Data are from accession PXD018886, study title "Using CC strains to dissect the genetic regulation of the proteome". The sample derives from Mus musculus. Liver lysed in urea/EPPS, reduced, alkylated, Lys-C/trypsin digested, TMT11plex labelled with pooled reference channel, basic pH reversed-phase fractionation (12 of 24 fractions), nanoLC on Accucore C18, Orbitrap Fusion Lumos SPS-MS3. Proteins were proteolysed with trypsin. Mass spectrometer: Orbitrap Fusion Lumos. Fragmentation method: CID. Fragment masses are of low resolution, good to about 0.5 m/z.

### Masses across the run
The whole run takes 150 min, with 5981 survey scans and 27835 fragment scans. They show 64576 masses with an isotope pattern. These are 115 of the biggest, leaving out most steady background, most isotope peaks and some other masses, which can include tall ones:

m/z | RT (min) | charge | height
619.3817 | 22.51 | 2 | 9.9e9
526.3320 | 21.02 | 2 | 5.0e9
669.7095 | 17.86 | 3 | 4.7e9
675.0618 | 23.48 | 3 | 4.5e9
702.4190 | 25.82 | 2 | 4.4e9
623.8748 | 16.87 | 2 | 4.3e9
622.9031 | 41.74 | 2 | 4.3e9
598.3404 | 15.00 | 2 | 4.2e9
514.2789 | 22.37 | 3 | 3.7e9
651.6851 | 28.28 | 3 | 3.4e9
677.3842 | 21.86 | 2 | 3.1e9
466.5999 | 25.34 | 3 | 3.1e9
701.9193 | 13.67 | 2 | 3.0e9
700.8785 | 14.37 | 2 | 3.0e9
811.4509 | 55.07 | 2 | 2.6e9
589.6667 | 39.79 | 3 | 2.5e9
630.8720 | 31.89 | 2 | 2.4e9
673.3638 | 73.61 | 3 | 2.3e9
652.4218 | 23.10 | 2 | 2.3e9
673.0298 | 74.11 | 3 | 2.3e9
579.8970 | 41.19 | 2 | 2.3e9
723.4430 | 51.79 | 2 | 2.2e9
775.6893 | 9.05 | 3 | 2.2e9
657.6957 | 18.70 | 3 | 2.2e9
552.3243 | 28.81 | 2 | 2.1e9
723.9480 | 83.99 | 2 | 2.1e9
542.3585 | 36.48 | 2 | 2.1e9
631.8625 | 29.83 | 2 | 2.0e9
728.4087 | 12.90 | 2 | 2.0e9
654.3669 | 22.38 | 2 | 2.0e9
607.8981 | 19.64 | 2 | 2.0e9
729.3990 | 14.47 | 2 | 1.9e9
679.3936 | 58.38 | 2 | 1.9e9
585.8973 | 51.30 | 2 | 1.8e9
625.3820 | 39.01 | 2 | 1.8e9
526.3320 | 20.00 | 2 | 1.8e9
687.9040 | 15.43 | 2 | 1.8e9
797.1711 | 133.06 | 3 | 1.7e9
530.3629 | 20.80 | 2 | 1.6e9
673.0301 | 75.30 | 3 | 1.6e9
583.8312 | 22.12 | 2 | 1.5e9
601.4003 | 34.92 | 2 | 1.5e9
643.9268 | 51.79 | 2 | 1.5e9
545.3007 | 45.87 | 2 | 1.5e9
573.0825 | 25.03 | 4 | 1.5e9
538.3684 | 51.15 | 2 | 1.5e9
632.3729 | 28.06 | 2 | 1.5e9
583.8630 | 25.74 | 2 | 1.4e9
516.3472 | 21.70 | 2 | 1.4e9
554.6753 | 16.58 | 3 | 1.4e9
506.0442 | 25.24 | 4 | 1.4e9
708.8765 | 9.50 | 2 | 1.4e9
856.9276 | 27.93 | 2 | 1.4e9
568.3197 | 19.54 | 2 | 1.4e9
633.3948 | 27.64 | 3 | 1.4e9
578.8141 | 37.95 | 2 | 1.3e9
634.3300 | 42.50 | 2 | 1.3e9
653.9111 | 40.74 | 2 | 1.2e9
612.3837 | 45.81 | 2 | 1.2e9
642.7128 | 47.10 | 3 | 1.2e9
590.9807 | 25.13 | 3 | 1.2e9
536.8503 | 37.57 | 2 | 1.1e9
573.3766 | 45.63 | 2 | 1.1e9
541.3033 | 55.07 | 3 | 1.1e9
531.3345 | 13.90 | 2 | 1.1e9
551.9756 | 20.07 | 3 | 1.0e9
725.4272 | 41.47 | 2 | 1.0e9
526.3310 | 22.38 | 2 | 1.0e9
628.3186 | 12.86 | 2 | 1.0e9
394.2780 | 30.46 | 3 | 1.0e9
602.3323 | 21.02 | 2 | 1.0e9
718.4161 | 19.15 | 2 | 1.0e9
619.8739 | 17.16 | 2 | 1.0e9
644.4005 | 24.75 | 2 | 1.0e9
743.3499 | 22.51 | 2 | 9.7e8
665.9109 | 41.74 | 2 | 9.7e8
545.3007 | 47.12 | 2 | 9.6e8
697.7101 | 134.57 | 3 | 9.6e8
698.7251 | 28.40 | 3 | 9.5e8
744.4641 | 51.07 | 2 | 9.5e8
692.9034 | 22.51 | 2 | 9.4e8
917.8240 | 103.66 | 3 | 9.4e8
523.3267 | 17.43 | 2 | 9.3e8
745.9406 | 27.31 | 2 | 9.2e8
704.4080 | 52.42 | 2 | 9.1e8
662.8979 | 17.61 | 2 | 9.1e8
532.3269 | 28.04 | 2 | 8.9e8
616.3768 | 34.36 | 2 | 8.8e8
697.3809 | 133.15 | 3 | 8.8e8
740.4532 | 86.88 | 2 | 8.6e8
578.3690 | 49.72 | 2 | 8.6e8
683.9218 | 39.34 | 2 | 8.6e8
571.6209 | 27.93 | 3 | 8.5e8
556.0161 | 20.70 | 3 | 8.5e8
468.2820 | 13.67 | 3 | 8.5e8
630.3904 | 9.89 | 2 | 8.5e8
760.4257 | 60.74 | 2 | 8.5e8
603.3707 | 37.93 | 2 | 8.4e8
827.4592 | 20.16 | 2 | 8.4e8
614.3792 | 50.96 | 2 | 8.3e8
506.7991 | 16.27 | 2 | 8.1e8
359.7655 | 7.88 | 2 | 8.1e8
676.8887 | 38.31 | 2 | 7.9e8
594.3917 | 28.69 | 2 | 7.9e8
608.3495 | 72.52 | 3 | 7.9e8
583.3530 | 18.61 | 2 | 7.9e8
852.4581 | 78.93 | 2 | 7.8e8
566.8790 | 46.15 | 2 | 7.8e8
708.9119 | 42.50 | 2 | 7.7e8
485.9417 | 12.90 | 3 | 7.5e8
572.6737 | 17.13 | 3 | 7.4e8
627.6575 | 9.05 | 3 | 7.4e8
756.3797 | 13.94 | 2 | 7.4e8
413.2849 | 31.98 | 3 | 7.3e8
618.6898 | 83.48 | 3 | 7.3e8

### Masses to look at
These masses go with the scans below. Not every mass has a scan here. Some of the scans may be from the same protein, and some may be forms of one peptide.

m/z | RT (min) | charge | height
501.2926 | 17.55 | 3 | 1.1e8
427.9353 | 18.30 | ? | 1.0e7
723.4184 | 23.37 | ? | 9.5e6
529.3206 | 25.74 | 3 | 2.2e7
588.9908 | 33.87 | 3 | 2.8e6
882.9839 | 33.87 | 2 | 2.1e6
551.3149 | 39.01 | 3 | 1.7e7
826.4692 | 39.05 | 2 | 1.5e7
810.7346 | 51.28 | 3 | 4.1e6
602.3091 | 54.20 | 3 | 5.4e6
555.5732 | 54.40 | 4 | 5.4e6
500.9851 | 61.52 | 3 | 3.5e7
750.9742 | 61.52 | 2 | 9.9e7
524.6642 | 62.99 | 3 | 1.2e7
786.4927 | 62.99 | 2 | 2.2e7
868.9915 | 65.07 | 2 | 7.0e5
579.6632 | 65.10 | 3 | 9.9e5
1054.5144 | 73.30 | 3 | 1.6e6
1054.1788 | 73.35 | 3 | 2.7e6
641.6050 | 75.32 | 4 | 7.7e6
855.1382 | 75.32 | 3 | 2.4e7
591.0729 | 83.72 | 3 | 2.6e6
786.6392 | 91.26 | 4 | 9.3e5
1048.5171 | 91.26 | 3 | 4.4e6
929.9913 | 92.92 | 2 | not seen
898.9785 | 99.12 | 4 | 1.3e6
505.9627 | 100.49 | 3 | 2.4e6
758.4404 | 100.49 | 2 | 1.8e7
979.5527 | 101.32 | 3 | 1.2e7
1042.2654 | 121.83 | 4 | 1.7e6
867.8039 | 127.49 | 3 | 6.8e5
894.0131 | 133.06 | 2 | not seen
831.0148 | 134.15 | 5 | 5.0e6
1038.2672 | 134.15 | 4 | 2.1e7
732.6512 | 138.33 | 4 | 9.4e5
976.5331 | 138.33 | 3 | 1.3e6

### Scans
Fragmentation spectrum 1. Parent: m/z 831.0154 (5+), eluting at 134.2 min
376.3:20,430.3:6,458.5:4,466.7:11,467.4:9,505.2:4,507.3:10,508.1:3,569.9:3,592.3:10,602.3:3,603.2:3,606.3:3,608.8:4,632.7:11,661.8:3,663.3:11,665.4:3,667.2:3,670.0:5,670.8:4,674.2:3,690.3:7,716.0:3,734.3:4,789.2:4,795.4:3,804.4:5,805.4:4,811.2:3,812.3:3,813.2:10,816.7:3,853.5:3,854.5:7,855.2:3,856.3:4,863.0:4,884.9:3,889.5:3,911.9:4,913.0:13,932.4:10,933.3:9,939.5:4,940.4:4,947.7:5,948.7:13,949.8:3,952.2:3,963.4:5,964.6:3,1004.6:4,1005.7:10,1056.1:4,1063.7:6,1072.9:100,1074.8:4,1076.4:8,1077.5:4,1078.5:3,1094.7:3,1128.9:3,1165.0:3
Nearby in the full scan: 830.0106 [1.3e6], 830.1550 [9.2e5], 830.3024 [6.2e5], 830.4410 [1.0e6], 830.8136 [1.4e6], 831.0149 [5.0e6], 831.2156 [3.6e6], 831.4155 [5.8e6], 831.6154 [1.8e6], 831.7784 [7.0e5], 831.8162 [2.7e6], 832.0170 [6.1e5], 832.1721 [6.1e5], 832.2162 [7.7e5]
Interpreted peaks:
376.3	y1
507.3	y2
606.3	y3
853.5	y5
430.3	b2
690.3	b4
804.4	b5
932.4	b6
466.7	b6++
508.1	y2 M+1
Rank 1: (tmt)-SLPYNQPGTC(cam)YTLVALPTEDPTAVAC(cam)TFSC(cam)VMK(tmt) at M+1
How sure: high
From: Coatomer subunit gamma-1 (Copg1, Q9QZE5)

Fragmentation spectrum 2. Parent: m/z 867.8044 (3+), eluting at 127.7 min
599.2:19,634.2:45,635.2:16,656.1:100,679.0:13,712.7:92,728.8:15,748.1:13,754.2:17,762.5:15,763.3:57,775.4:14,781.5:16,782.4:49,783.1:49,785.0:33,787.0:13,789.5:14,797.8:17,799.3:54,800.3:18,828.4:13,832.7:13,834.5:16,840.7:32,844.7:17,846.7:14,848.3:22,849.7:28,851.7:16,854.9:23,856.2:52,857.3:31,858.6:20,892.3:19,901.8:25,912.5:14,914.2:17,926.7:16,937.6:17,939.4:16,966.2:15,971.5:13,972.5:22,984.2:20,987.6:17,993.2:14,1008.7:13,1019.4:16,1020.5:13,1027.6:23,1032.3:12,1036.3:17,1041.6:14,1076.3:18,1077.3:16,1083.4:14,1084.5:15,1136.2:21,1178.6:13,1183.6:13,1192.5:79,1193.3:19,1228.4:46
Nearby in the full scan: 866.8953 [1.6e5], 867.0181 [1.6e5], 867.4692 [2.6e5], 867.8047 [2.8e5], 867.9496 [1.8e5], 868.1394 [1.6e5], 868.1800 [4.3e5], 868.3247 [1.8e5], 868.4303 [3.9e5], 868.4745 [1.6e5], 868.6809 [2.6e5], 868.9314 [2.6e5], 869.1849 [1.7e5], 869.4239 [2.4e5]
Interpreted peaks: no ion series assigned
Rank 1: unidentified

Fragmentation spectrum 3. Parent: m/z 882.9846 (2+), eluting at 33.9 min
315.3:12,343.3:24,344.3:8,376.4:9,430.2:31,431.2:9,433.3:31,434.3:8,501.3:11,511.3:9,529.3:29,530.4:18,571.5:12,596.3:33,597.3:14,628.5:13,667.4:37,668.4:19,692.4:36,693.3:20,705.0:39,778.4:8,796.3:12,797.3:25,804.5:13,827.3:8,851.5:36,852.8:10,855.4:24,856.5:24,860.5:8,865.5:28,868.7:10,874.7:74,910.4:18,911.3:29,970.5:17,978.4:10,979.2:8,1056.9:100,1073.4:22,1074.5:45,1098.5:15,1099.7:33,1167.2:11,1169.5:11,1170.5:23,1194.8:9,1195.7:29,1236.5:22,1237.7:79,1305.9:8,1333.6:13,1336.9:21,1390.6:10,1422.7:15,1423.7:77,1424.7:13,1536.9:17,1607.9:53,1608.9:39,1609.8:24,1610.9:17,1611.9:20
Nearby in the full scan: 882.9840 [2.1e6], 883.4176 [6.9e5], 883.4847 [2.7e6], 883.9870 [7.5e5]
Interpreted peaks:
376.4	y1
433.3	y2
596.3	y3
667.4	y4
796.3	y5
910.4	y6
1236.5	y8
1422.7	y10
343.3	b1
430.2	b2
529.3	b3
692.4	b4
855.4	b5
1098.5	b7
1169.5	b8
778.4	y5-H2O
511.3	b3-H2O
315.3	a1
501.3	a3
827.3	a5
431.2	b2 M+1
434.3	y2 M+1
597.3	y3 M+1
693.3	b4 M+1
Rank 1: (tmt)-ISVYYNEAYGK(tmt)
How sure: very high
From: Tubulin beta-1 chain (Tubb1, A2AQ07)

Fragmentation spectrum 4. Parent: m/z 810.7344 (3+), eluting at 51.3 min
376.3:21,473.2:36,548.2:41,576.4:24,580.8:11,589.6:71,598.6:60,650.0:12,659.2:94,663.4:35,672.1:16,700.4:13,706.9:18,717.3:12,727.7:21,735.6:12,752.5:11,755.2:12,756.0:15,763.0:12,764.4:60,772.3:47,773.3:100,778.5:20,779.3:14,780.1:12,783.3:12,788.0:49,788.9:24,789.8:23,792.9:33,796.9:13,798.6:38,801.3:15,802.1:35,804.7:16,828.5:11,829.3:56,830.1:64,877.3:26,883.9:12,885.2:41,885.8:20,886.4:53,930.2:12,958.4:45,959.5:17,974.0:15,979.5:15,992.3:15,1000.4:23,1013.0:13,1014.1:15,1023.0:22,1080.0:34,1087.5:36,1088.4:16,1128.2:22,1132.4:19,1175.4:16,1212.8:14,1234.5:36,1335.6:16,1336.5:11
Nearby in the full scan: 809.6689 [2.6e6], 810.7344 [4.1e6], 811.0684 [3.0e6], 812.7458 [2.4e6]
Interpreted peaks:
473.2	y4
659.2	y5
772.3	y6
1000.4	y8
1087.5	y9
1234.5	y10
1335.6	y11
700.4	b5
829.3	b6
958.4	b7
548.2	b8++
598.6	b9++
773.3	b12++
830.1	b13++
886.4	b14++
979.5	b15++
1023.0	b16++
1080.0	b17++
663.4	b10-H2O++
706.9	b11-H2O++
764.4	b12-H2O++
1014.1	b16-H2O++
801.3	y13++ or a6
804.7	precursor-H2O+++
959.5	b7 M+1
1088.4	y9 M+1
1336.5	y11 M+1
Rank 1: (tmt)-AVENGEEHTFSDLIWSNPR
How sure: very high
From: Ankyrin repeat and LEM domain-containing protein 2 (Ankle2, Q6P1H6)

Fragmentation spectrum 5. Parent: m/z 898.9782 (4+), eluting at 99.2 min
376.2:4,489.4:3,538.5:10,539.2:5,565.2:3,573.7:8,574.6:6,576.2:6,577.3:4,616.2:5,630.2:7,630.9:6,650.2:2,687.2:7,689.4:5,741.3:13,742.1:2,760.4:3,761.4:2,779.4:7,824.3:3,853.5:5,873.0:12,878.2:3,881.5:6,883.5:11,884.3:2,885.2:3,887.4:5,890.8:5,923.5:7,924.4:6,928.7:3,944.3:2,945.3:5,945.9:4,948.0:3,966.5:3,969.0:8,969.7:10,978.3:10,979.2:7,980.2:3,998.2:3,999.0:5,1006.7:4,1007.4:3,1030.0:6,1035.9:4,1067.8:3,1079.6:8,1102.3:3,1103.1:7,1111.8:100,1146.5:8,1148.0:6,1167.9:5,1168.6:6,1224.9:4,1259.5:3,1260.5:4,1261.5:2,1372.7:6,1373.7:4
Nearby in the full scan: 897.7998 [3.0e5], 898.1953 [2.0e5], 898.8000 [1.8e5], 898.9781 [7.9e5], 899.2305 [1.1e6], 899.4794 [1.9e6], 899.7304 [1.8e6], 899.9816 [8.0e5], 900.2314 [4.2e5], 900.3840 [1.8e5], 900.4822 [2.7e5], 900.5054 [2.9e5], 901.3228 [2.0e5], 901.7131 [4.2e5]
Interpreted peaks:
376.2	y1
489.4	y2
576.2	y3
689.4	y4
760.4	y5
923.5	y6
741.3	y17+++
616.2	b4
978.3	b7
538.5	b8++
1146.5	b9
573.7	b9++
1372.7	b11
969.0	b24+++
979.2	b7 M+1
1373.7	b11 M+1
Rank 1: (tmt)-DTGISC(cam)DPALLPEPNHVM(ox)LNHLYALSIK(tmt)
How sure: very high
From: 5'-AMP-activated protein kinase subunit beta-1 (Prkab1, Q9R078)

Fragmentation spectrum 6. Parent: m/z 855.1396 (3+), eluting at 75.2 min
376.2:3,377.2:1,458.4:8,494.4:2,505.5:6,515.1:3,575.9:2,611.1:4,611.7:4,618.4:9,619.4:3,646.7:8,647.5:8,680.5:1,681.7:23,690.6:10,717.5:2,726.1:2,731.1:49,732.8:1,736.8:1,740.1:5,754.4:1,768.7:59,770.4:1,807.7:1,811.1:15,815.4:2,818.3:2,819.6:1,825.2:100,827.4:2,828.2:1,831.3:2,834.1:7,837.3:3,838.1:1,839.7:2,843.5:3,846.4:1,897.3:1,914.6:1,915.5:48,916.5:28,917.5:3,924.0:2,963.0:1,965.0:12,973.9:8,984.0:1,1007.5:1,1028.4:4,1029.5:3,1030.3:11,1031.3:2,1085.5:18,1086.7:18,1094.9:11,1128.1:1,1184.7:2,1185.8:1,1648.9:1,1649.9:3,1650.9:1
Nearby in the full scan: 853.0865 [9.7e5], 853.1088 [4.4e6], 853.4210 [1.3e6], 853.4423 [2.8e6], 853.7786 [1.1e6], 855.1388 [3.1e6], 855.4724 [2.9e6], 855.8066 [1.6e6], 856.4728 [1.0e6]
Interpreted peaks:
376.2	y1
618.4	y3
717.5	y4
915.5	y6
458.4	y6++
1028.4	y7
1085.5	y8
1184.7	y9
575.9	b8++
611.1	b9++
646.7	b10++
690.6	b11++
740.1	b12++
768.7	b13++
825.2	b14++
924.0	b16++
973.9	b17++
1030.3	b18++
1094.9	b19++
731.1	b12-H2O++
681.7	b11-H2O++ or b11-NH3++
965.0	b17-H2O++ or b17-NH3++
619.4	y3 M+1
916.5	y6 M+1
1029.5	y7 M+1
1185.8	y9 M+1
Rank 1: (tmt)-HVGGPM(ox)YYAASVGLPTVLEK(tmt)
How sure: very high
From: Peroxisomal bifunctional enzyme (Ehhadh, Q9DBM2)

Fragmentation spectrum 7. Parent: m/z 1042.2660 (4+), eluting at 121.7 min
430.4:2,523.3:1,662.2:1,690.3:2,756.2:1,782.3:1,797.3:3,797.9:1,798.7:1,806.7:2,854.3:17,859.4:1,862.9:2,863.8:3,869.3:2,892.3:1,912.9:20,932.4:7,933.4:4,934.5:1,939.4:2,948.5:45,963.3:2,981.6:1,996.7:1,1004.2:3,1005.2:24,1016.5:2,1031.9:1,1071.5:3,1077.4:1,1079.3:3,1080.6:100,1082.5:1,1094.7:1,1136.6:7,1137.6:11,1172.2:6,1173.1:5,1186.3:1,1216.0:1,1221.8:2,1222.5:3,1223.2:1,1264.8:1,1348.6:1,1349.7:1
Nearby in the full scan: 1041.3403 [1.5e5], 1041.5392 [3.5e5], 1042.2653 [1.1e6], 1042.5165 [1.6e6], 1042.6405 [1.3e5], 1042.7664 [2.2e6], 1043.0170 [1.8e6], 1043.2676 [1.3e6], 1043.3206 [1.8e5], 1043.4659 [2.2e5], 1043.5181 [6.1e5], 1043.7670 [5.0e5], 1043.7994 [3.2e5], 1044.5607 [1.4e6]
Interpreted peaks:
869.3	y5
1136.6	y18++
1172.2	y19++
1221.8	y20++
430.4	b2
932.4	b6
862.9	b13++
912.9	b14++
948.5	b15++
933.4	b6 M+1
Rank 1: (tmt)-SLPYNQPGTC(cam)YTLVALPTEDPTAVAC(cam)TFSC(cam)VM(ox)K(tmt)
How sure: high
From: Coatomer subunit gamma-1 (Copg1, Q9QZE5)

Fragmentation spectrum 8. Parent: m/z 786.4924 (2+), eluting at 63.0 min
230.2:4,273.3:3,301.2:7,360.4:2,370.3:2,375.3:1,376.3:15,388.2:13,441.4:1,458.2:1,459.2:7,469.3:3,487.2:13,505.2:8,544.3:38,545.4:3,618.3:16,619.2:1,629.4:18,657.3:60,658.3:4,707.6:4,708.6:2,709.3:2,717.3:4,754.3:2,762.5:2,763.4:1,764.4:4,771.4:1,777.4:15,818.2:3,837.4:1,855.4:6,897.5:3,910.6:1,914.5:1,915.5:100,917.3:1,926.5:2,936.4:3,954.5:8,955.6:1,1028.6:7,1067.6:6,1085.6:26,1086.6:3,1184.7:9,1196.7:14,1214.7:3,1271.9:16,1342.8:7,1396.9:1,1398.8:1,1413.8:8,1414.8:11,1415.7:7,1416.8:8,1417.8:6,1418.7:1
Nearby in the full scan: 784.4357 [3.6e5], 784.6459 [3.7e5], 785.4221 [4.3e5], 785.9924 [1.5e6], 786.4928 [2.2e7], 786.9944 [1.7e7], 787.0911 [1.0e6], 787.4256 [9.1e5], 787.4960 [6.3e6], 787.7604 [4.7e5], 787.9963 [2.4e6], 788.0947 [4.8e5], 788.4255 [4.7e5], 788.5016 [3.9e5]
Against scan 6, the neutral mass is about 991.43 Da lighter. Shared peaks include that scan's y1, y3, y4, y6, y7, y8 and y9.
Interpreted peaks:
376.3	y1
505.2	y2
618.3	y3
717.3	y4
915.5	y6
1028.6	y7
1085.6	y8
1184.7	y9
1271.9	y10
301.2	b1
388.2	b2
487.2	b3
544.3	b4
657.3	b5
855.4	b7
954.5	b8
1196.7	b10
897.5	y6-H2O
370.3	b2-H2O
469.3	b3-H2O
936.4	b8-H2O
273.3	a1
459.2	a3
629.4	a5
926.5	a8
777.4	precursor-H2O++
545.4	b4 M+1
619.2	y3 M+1
658.3	b5 M+1
955.6	b8 M+1
1086.6	y8 M+1
Rank 1: (tmt)-ASVGLPTVLEK(tmt)
How sure: very high
From: Peroxisomal bifunctional enzyme (Ehhadh, Q9DBM2)

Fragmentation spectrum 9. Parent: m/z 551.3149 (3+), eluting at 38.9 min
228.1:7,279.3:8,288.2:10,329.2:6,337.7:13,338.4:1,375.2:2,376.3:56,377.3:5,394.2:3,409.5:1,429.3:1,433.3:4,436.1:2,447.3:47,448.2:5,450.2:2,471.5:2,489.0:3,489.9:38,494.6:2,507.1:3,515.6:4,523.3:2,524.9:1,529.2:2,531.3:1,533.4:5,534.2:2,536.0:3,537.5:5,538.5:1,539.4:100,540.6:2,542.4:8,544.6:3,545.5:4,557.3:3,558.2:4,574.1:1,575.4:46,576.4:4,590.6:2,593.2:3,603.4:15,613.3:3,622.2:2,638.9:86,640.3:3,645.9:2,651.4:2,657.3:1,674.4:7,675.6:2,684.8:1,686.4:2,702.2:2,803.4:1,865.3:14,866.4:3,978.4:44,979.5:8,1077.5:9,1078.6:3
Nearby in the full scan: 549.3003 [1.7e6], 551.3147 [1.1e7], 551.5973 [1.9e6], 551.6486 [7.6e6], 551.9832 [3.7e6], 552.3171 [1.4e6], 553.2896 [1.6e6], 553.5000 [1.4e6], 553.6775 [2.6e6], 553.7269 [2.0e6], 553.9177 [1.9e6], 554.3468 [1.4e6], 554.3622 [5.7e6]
Interpreted peaks:
376.3	y1
447.3	y2
575.4	y3
288.2	y3++
674.4	y4
337.7	y4++
394.2	y5++
533.4	y7++
865.3	b5
433.3	b5++
978.4	b6
489.9	b6++
1077.5	b7
539.4	b7++
603.4	b8++
638.9	b9++
557.3	y3-H2O
377.3	y1 M+1
448.2	y2 M+1
576.4	y3 M+1
675.6	y4 M+1
866.4	b5 M+1
979.5	b6 M+1
1078.6	b7 M+1
Rank 1: (tmt)-EIDDYIVQAK(tmt)
How sure: very high
From: Receptor expression-enhancing protein 3 (Reep3, Q99KK1)

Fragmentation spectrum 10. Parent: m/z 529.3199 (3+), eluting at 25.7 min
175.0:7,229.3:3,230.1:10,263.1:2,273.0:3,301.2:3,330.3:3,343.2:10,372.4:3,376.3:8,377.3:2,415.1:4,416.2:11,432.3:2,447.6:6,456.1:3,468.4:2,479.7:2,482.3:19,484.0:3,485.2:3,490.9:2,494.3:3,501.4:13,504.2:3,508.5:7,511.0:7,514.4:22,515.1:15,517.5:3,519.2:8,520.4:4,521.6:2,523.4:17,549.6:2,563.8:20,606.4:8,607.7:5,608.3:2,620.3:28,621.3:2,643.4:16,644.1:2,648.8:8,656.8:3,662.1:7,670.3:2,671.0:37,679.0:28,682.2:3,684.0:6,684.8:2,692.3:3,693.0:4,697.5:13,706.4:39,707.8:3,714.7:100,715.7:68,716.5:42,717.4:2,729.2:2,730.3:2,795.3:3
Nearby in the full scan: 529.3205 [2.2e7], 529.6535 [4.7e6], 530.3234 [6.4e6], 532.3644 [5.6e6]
Interpreted peaks:
175.0	y1
643.4	y9++
301.2	b1
519.2	b3
606.4	b4
482.3	b5++
563.8	b6++
620.3	b7++
671.0	b8++
706.4	b9++
501.4	b3-H2O
697.5	b9-H2O++
523.4	precursor-H2O+++
Rank 1: (tmt)-AAFSK(tmt)YLTAR
How sure: very high
From: ATP-binding cassette sub-family D member 3 (Abcd3, P55096)

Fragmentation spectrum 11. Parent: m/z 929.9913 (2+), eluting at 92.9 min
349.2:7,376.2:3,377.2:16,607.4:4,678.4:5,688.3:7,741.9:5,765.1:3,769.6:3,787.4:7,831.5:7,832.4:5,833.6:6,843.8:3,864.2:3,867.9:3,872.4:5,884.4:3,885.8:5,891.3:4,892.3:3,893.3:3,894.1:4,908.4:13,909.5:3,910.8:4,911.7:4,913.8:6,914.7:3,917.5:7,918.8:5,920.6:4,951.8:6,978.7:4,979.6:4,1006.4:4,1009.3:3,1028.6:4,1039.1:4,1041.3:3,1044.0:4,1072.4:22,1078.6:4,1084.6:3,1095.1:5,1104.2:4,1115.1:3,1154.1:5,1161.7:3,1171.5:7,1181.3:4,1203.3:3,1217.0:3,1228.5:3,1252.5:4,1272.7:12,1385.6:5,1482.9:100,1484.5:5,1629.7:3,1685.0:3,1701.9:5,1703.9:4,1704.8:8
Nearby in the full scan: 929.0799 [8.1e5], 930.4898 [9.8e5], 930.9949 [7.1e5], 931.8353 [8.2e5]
Interpreted peaks:
607.4	y5
678.4	y6
1072.4	y9
1171.5	y10
1272.7	y11
1385.6	y12
1482.9	y13
741.9	y13++
377.2	b1
688.3	b4
787.4	b5
1252.5	b9
1685.0	b13
908.4	y8-NH3
349.2	a1
909.5	y8-NH3 M+1
Rank 1: (tmt)-FPITVFC(cam)SAPTAYR
How sure: very high
From: Acyl-coenzyme A synthetase ACSM3, mitochondrial (Acsm3, Q3UNX5)

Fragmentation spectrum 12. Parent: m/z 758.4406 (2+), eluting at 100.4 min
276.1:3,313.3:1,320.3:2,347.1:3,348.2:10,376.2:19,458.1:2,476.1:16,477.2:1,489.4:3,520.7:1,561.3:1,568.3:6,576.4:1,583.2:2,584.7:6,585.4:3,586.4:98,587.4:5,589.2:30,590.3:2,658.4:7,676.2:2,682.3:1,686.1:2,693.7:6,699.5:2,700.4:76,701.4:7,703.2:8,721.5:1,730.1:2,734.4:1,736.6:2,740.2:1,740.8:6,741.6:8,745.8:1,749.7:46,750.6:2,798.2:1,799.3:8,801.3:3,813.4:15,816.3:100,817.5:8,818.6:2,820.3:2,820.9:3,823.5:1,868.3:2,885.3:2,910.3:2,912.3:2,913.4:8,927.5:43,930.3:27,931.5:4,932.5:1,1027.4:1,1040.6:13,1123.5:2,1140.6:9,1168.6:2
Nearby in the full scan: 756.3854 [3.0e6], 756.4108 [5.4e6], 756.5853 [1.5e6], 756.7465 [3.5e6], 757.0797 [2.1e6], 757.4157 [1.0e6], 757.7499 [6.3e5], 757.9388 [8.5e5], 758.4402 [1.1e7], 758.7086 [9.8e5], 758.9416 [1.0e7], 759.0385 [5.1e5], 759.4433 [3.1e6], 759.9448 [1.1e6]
Interpreted peaks:
376.2	y1
489.4	y2
586.4	y3
700.4	y4
813.4	y5
927.5	y6
1040.6	y7
584.7	y8++
658.4	y9++
348.2	b3
476.1	b4
589.2	b5
703.2	b6
816.3	b7
930.3	b8
1027.4	b9
1140.6	b10
568.3	y3-H2O
799.3	b7-NH3
913.4	b8-NH3
749.7	precursor-H2O++
477.2	b4 M+1
587.4	y3 M+1
590.3	b5 M+1
701.4	y4 M+1
817.5	b7 M+1
931.5	b8 M+1
Rank 1: (ac)-SAFQINLNPLK(tmt)
How sure: very high
From: Synaptophysin-like protein 1 (Sypl1, O09117)

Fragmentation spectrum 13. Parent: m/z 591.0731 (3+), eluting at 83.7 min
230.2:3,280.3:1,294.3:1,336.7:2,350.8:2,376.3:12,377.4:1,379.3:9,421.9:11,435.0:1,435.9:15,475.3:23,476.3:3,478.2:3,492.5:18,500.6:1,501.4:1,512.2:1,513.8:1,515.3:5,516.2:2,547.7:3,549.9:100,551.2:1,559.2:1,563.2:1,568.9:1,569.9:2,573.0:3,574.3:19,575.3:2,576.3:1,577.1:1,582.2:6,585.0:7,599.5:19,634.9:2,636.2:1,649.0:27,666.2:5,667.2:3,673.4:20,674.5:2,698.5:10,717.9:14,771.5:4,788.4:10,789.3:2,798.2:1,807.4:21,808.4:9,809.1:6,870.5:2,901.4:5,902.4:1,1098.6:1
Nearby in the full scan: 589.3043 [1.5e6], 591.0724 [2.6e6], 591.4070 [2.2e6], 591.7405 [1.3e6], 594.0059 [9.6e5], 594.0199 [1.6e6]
Interpreted peaks:
376.3	y1
475.3	y2
574.3	y3
673.4	y4
788.4	y5
901.4	y6
379.3	b3++
435.9	b4++
492.5	b5++
1098.6	b6
549.9	b6++
599.5	b7++
649.0	b8++
698.5	b9++
771.5	y5-NH3
377.4	y1 M+1
476.3	y2 M+1
575.3	y3 M+1
674.5	y4 M+1
789.3	y5 M+1
902.4	y6 M+1
Rank 1: (tmt)-K(tmt)LGILDVVVK(tmt)
How sure: very high
From: Peroxisomal bifunctional enzyme (Ehhadh, Q9DBM2)

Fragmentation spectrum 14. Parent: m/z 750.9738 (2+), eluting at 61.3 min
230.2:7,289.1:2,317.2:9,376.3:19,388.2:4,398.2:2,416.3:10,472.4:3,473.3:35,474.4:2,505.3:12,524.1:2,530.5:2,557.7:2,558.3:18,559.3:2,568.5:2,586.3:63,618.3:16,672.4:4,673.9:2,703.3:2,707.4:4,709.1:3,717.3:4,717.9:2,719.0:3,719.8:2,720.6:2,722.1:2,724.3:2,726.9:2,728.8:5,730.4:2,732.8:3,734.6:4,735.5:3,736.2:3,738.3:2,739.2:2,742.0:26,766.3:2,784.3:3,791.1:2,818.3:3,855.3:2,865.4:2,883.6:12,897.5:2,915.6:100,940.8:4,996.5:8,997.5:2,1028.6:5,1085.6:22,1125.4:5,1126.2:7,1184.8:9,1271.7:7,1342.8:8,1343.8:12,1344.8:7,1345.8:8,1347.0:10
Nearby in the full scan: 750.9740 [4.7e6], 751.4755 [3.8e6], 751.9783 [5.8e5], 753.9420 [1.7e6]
Against scan 8, this peptide measures about 71.04 Da lighter. The peaks in common include scan 8's y1, y2, y3, y4, y6, y7, y8 and y9. Moved by the same mass: that scan's b2 to 317.2 (b1 here), b3 to 416.3 (b2 here), b4 to 473.3 (b3 here), b5 to 586.3 (b4 here), b7 to 784.3 (b6 here).
Interpreted peaks:
376.3	y1
505.3	y2
618.3	y3
717.3	y4
818.3	y5
915.6	y6
1028.6	y7
1085.6	y8
1184.8	y9
317.2	b1
416.3	b2
473.3	b3
586.3	b4
784.3	b6
883.6	b7
996.5	b8
897.5	y6-H2O
865.4	b7-H2O
388.2	a2
558.3	a4
742.0	precursor-H2O++
474.4	b3 M+1
997.5	b8 M+1
Rank 1: (tmt)-SVGLPTVLEK(tmt)
How sure: very high
From: Peroxisomal bifunctional enzyme (Ehhadh, Q9DBM2)

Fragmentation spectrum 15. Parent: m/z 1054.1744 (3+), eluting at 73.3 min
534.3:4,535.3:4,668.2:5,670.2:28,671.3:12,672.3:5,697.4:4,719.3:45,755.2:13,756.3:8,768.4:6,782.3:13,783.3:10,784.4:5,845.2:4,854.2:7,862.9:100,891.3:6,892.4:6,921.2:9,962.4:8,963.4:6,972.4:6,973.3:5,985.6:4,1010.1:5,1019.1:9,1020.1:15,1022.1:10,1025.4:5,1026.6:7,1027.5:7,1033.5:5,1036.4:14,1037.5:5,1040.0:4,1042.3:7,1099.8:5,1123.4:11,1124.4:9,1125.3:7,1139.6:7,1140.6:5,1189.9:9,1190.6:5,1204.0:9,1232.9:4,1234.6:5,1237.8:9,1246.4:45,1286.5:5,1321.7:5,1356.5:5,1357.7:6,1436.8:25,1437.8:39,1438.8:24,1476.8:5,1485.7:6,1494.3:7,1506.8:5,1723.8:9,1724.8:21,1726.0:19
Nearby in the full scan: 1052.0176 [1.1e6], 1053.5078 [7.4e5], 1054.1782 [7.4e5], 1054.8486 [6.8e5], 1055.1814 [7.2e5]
Interpreted peaks:
670.2	y6
1025.4	y9
1139.6	y10
1436.8	y13
719.3	y13++
1204.0	y22++
668.2	b3
755.2	b4
1036.4	b7
1123.4	b8
1724.8	b13
862.9	b13++
1189.9	b19++
1246.4	b20++
1234.6	y11-H2O
1321.7	y12-H2O
962.4	y17-NH3++ or y17-H2O++
671.3	y6 M+1
756.3	b4 M+1
1037.5	b7 M+1
1124.4	b8 M+1
1140.6	y10 M+1
1726.0	b13 M+1
Rank 1: (tmt)-C(cam)YDSPPSSPEM(ox)N(deam)IPSLNNQLPVDAIR
How sure: moderate
Other contenders: (tmt)-C(cam)YDSPPSSPEM(ox)NIPSLNN(deam)QLPVDAIR [very low]
The peaks do not settle the modification site.
From: Protein PALS2 (Pals2, Q9JLB0), if the peptide is right

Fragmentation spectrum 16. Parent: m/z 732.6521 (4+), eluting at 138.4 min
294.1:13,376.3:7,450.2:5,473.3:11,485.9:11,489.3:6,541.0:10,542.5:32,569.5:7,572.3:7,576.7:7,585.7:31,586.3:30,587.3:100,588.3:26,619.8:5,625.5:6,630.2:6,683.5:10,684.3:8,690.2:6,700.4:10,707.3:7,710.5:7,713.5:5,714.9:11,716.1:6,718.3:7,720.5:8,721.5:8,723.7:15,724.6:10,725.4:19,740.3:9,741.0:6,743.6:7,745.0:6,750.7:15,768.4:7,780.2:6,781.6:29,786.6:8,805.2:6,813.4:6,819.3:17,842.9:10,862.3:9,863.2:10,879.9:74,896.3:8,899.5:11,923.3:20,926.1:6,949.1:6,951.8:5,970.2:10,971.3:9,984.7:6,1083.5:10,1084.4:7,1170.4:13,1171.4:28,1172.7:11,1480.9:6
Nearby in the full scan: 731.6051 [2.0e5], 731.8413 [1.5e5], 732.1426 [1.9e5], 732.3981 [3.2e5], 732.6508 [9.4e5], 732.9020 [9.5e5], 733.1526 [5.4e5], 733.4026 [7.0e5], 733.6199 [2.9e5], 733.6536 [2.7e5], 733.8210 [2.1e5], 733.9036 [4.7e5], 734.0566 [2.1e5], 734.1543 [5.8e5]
Interpreted peaks:
376.3	y1
587.3	y3
294.1	y3++
700.4	y4
541.0	y7++
619.8	y9++
725.4	y11++
781.6	y12++
879.9	y14++
923.3	y15++
768.4	b4
899.5	b5
970.2	b6
485.9	b6++
1083.5	b7
542.5	b7++
1170.4	b8
585.7	b8++
896.3	b14++
1171.4	b19++
473.3	y2-NH3
740.3	b11++ or a4
588.3	y3 M+1
1084.4	b7 M+1
Rank 1: (tmt)-VFEYMALSPVIPLTGGYC(cam)IPNK(tmt)
How sure: very high
From: Mitochondrial potassium channel ATP-binding subunit (Abcb8, Q9CXJ4)

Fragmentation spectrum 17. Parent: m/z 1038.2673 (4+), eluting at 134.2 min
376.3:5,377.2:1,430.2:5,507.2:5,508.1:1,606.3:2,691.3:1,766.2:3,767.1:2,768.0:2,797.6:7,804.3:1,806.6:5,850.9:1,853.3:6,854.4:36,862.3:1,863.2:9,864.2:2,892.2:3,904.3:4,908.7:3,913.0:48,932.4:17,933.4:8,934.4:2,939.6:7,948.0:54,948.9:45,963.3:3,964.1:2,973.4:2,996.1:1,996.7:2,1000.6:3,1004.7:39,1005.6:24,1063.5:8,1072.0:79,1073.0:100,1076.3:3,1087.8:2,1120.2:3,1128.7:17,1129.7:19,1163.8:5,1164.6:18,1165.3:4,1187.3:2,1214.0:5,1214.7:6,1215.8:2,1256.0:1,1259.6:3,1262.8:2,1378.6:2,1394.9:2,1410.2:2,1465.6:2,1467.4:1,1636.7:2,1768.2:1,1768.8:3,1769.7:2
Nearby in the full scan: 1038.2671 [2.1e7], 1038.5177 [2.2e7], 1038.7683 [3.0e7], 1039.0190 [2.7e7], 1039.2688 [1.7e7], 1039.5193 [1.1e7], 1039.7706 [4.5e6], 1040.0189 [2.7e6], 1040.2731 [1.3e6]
Compared with scan 7, this peptide measures about 15.99 Da lighter. The peaks in common include scan 7's b2, b6, b13++ and b15++. Shifted by that mass, divided by the ion's charge: scan 7's y5 to 853.3, y18++ to 1128.7, y20++ to 1214.0.
Interpreted peaks:
376.3	y1
507.2	y2
606.3	y3
766.2	y4
853.3	y5
1000.6	y6
1072.0	y17++
1128.7	y18++
1214.0	y20++
430.2	b2
804.3	b5
932.4	b6
863.2	b13++
948.0	b15++
1004.7	b16++
377.2	y1 M+1
508.1	y2 M+1
767.1	y4 M+1
933.4	b6 M+1
Rank 1: (tmt)-SLPYNQPGTC(cam)YTLVALPTEDPTAVAC(cam)TFSC(cam)VMK(tmt)
How sure: very high
From: Coatomer subunit gamma-1 (Copg1, Q9QZE5)

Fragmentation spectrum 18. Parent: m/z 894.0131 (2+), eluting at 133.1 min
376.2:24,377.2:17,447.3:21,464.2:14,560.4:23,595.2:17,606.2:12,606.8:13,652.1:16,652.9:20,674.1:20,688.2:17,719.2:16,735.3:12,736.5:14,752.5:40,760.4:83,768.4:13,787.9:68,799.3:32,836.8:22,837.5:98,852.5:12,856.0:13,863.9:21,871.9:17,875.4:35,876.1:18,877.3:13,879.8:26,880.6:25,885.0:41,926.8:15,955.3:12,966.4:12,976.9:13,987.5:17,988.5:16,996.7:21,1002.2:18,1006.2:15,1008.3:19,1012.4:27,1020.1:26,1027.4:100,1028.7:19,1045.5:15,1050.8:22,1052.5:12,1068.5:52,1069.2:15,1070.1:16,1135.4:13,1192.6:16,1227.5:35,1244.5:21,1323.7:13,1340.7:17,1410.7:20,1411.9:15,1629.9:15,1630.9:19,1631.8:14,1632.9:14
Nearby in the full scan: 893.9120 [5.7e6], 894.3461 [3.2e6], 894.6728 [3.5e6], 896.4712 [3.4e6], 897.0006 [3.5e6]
Interpreted peaks:
376.2	y1
447.3	y2
560.4	y3
760.4	y5
875.4	y6
988.5	y7
1192.6	y9
1323.7	y10
1410.7	y11
377.2	b1
464.2	b2
595.2	b3
799.3	b5
1027.4	b7
1227.5	b9
1340.7	b10
885.0	precursor-H2O++
1411.9	y11 M+1
Rank 1: (tmt)-FSMGFIDSIIAK(tmt)
How sure: very high
From: ATP-binding cassette sub-family D member 3 (Abcd3, P55096)

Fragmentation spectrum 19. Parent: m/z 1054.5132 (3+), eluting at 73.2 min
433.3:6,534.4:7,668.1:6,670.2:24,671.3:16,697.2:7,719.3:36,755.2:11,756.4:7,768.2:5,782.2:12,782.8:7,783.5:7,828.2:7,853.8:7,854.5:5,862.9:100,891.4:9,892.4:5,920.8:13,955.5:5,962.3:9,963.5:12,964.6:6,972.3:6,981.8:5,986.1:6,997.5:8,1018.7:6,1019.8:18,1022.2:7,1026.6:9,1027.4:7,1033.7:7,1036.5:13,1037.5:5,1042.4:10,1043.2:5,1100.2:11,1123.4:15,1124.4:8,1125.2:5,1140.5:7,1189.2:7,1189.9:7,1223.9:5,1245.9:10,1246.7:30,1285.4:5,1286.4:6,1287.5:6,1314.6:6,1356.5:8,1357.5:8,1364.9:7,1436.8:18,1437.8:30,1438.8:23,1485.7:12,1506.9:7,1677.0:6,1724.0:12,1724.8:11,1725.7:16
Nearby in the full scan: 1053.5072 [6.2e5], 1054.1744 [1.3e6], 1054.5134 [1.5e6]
Interpreted peaks:
783.5	y7
1026.6	y9
1140.5	y10
1437.8	y13
719.3	y13++
1019.8	y18++
755.2	b4
1036.5	b7
1123.4	b8
1245.9	b20++
1027.4	y9 M+1
1037.5	b7 M+1
1124.4	b8 M+1
1438.8	y13 M+1
Rank 1: (tmt)-C(cam)YDSPPSSPEM(ox)NIPSLNN(deam)QLPVDAIR at M+1
How sure: very low
Other contenders: (tmt)-C(cam)YDSPPSSPEM(ox)NIPSLNNQ(deam)LPVDAIR at M+1 [very low]; (tmt)-C(cam)YDSPPSSPEM(ox)N(deam)IPSLNNQLPVDAIR at M+1 [very low]
From: Protein PALS2 (Pals2, Q9JLB0), if the peptide is right

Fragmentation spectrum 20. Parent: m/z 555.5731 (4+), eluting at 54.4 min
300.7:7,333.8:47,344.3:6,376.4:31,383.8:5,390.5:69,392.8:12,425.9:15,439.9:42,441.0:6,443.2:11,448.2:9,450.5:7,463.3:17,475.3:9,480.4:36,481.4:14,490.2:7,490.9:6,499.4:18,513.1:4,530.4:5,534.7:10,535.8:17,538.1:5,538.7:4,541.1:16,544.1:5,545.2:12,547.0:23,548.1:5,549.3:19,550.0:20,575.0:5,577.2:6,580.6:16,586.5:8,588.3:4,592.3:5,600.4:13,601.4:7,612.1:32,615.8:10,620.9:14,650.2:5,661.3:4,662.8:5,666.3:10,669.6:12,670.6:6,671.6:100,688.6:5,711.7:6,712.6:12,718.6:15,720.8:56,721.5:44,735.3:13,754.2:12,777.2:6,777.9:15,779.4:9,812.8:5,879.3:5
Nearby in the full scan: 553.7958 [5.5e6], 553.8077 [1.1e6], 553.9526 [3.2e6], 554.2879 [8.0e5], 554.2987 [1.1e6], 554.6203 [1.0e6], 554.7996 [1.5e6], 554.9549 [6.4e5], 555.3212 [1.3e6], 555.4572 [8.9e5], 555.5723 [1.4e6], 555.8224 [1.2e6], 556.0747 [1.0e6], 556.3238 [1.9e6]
Interpreted peaks:
376.4	y1
463.3	y2
600.4	y3
392.8	y5++
620.9	y9++
671.6	y10++
448.2	y10+++
720.8	y11++
777.9	y12++
480.4	b2
666.3	b3
779.4	b4
390.5	b4++
439.9	b5++
718.6	b10++
754.2	b11++
879.3	b13++
586.5	b13+++
333.8	b3++ or y7+++
481.4	b2 M+1
Rank 1: (tmt)-LHWLVTQNVDALHSK(tmt)
How sure: very high
From: NAD-dependent protein lipoamidase sirtuin-4, mitochondrial (Sirt4, Q8R216)

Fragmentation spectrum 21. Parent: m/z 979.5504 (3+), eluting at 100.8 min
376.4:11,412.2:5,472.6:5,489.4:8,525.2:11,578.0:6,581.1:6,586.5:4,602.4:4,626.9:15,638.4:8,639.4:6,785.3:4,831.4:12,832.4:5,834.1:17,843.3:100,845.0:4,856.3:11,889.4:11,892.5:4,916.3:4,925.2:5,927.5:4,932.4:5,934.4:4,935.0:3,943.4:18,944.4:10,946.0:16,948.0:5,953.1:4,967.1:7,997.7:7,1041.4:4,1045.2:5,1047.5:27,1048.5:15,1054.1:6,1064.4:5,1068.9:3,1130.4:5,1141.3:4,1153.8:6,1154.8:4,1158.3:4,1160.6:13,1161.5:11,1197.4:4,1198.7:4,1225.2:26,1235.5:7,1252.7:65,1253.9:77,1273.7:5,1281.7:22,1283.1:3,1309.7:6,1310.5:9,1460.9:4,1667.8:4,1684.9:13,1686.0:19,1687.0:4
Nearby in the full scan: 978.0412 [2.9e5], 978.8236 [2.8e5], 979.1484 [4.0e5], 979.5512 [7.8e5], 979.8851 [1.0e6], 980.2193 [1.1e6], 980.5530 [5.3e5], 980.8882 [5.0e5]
Interpreted peaks:
376.4	y1
489.4	y2
602.4	y3
831.4	y5
932.4	y6
1047.5	y7
1160.6	y8
1273.7	y9
1684.9	y14
843.3	y14++
892.5	y15++
997.7	y17++
586.5	b4
785.3	b6
856.3	b7
943.4	b8
1153.8	b10
1252.7	b11
626.9	b11++
889.4	b17++
946.0	b18++
1667.8	y14-NH3
834.1	y14-H2O++
944.4	b8 M+1
1048.5	y7 M+1
1154.8	b10 M+1
1161.5	y8 M+1
Rank 1: (tmt)-GIEGAQASPLVPGAGEIIN(deam)TDNIIK(tmt)
How sure: high
From: ATP-binding cassette sub-family D member 3 (Abcd3, P55096)

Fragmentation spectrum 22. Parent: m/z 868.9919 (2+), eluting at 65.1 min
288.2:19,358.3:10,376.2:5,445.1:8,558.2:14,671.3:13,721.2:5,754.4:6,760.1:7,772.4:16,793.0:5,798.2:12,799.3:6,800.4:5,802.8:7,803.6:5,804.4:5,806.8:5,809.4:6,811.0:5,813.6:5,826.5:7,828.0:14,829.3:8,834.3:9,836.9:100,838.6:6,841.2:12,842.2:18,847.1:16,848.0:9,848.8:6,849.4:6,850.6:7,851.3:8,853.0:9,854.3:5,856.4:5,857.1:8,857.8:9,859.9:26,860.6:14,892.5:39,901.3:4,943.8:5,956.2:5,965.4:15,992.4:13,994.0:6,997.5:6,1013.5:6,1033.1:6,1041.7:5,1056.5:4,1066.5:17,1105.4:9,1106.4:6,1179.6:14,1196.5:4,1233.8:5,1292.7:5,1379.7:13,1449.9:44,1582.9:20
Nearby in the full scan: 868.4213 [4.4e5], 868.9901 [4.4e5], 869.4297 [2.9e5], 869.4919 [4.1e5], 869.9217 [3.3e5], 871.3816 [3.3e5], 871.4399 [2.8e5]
Interpreted peaks:
288.2	y2
965.4	y8
1066.5	y9
1179.6	y10
1292.7	y11
1379.7	y12
358.3	b1
445.1	b2
558.2	b3
671.3	b4
772.4	b5
829.3	b6
992.4	b7
1105.4	b8
1233.8	b9
1449.9	b11
754.4	b5-H2O
859.9	precursor-H2O++
1106.4	b8 M+1
Rank 1: (tmt)-QSLLTGYIQTDLR
How sure: very high
From: StAR-related lipid transfer protein 4 (Stard4, Q99JV5)

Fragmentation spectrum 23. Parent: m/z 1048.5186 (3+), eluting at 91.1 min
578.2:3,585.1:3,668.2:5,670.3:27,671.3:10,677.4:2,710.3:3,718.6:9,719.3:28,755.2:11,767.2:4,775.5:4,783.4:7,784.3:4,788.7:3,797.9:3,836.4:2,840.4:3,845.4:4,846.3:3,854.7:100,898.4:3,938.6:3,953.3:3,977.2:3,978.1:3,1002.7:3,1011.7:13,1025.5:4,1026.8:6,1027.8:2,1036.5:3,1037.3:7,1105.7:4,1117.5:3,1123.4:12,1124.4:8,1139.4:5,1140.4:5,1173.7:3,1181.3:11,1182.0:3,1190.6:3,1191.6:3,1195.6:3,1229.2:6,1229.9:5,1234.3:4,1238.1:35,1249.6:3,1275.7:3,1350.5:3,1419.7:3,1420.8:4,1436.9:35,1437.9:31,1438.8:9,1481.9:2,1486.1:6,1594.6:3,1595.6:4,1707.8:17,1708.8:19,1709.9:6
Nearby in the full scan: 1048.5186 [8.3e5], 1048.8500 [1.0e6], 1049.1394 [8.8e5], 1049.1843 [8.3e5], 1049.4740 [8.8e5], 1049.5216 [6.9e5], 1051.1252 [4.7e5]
Interpreted peaks:
670.3	y6
783.4	y7
1025.5	y9
1139.4	y10
1436.9	y13
719.3	y13++
775.5	y14++
668.2	b3
755.2	b4
1036.5	b7
1123.4	b8
1594.6	b12
1707.8	b13
854.7	b13++
1181.3	b19++
671.3	y6 M+1
784.3	y7 M+1
1124.4	b8 M+1
1437.9	y13 M+1
1708.8	b13 M+1
Rank 1: (tmt)-C(cam)YDSPPSSPEMNIPSLNNQLPVDAIR
How sure: high
From: Protein PALS2 (Pals2, Q9JLB0)

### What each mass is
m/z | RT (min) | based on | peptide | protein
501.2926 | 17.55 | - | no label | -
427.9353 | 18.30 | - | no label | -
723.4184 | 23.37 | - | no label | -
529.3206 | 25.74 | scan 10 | (tmt)-AAFSK(tmt)YLTAR | Abcd3
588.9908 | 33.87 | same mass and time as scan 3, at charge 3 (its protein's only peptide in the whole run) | (tmt)-ISVYYNEAYGK(tmt) | Tubb1 (rests on one peptide)
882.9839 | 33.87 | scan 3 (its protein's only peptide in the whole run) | (tmt)-ISVYYNEAYGK(tmt) | Tubb1 (rests on one peptide)
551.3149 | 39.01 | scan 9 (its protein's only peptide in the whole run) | (tmt)-EIDDYIVQAK(tmt) | Reep3 (rests on one peptide)
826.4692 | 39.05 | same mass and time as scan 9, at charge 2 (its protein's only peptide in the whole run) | (tmt)-EIDDYIVQAK(tmt) | Reep3 (rests on one peptide)
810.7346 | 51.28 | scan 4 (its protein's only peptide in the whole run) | (tmt)-AVENGEEHTFSDLIWSNPR | Ankle2 (rests on one peptide)
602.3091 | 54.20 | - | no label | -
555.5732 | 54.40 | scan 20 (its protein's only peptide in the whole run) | (tmt)-LHWLVTQNVDALHSK(tmt) | Sirt4 (rests on one peptide)
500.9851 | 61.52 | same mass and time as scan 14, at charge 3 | (tmt)-SVGLPTVLEK(tmt) | Ehhadh
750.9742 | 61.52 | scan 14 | (tmt)-SVGLPTVLEK(tmt) | Ehhadh
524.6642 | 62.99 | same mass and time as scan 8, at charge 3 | (tmt)-ASVGLPTVLEK(tmt) | Ehhadh
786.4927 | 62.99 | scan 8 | (tmt)-ASVGLPTVLEK(tmt) | Ehhadh
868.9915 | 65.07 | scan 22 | (tmt)-QSLLTGYIQTDLR | Stard4
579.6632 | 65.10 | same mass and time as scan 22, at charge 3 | (tmt)-QSLLTGYIQTDLR | Stard4
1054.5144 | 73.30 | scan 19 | (tmt)-C(cam)YDSPPSSPEM(ox)NIPSLNN(deam)QLPVDAIR at M+1 (only a guess) | Pals2, if the peptide is right
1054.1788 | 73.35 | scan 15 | (tmt)-C(cam)YDSPPSSPEM(ox)N(deam)IPSLNNQLPVDAIR (uncertain) | Pals2, if the peptide is right
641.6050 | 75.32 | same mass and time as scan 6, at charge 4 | (tmt)-HVGGPM(ox)YYAASVGLPTVLEK(tmt) | Ehhadh
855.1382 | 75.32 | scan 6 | (tmt)-HVGGPM(ox)YYAASVGLPTVLEK(tmt) | Ehhadh
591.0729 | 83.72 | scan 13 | (tmt)-K(tmt)LGILDVVVK(tmt) | Ehhadh
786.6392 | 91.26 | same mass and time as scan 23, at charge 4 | (tmt)-C(cam)YDSPPSSPEMNIPSLNNQLPVDAIR | Pals2
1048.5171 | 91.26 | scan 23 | (tmt)-C(cam)YDSPPSSPEMNIPSLNNQLPVDAIR | Pals2
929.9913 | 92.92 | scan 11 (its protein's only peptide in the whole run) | (tmt)-FPITVFC(cam)SAPTAYR | Acsm3 (rests on one peptide)
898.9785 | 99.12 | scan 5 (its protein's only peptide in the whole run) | (tmt)-DTGISC(cam)DPALLPEPNHVM(ox)LNHLYALSIK(tmt) | Prkab1 (rests on one peptide)
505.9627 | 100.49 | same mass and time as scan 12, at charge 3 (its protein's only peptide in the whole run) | (ac)-SAFQINLNPLK(tmt) | Sypl1 (rests on one peptide)
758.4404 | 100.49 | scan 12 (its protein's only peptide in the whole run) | (ac)-SAFQINLNPLK(tmt) | Sypl1 (rests on one peptide)
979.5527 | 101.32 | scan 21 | (tmt)-GIEGAQASPLVPGAGEIIN(deam)TDNIIK(tmt) | Abcd3
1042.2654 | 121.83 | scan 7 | (tmt)-SLPYNQPGTC(cam)YTLVALPTEDPTAVAC(cam)TFSC(cam)VM(ox)K(tmt) | Copg1
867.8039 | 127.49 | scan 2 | no label | -
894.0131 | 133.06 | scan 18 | (tmt)-FSMGFIDSIIAK(tmt) | Abcd3
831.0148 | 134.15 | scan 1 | (tmt)-SLPYNQPGTC(cam)YTLVALPTEDPTAVAC(cam)TFSC(cam)VMK(tmt) at M+1 | Copg1
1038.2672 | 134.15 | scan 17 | (tmt)-SLPYNQPGTC(cam)YTLVALPTEDPTAVAC(cam)TFSC(cam)VMK(tmt) | Copg1
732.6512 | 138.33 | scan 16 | (tmt)-VFEYMALSPVIPLTGGYC(cam)IPNK(tmt) | Abcb8
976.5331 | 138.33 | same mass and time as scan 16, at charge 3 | (tmt)-VFEYMALSPVIPLTGGYC(cam)IPNK(tmt) | Abcb8

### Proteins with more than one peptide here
- Scans 6, 8, 13 and 14: 4 peptides of Peroxisomal bifunctional enzyme (Ehhadh, Q9DBM2). These scans cover residues 163-172 and 654-673 of its 718 residues.
- Scans 10, 18 and 21: 3 peptides of ATP-binding cassette sub-family D member 3 (Abcd3, P55096). These scans cover residues 2-11, 311-322 and 417-441 of its 659 residues.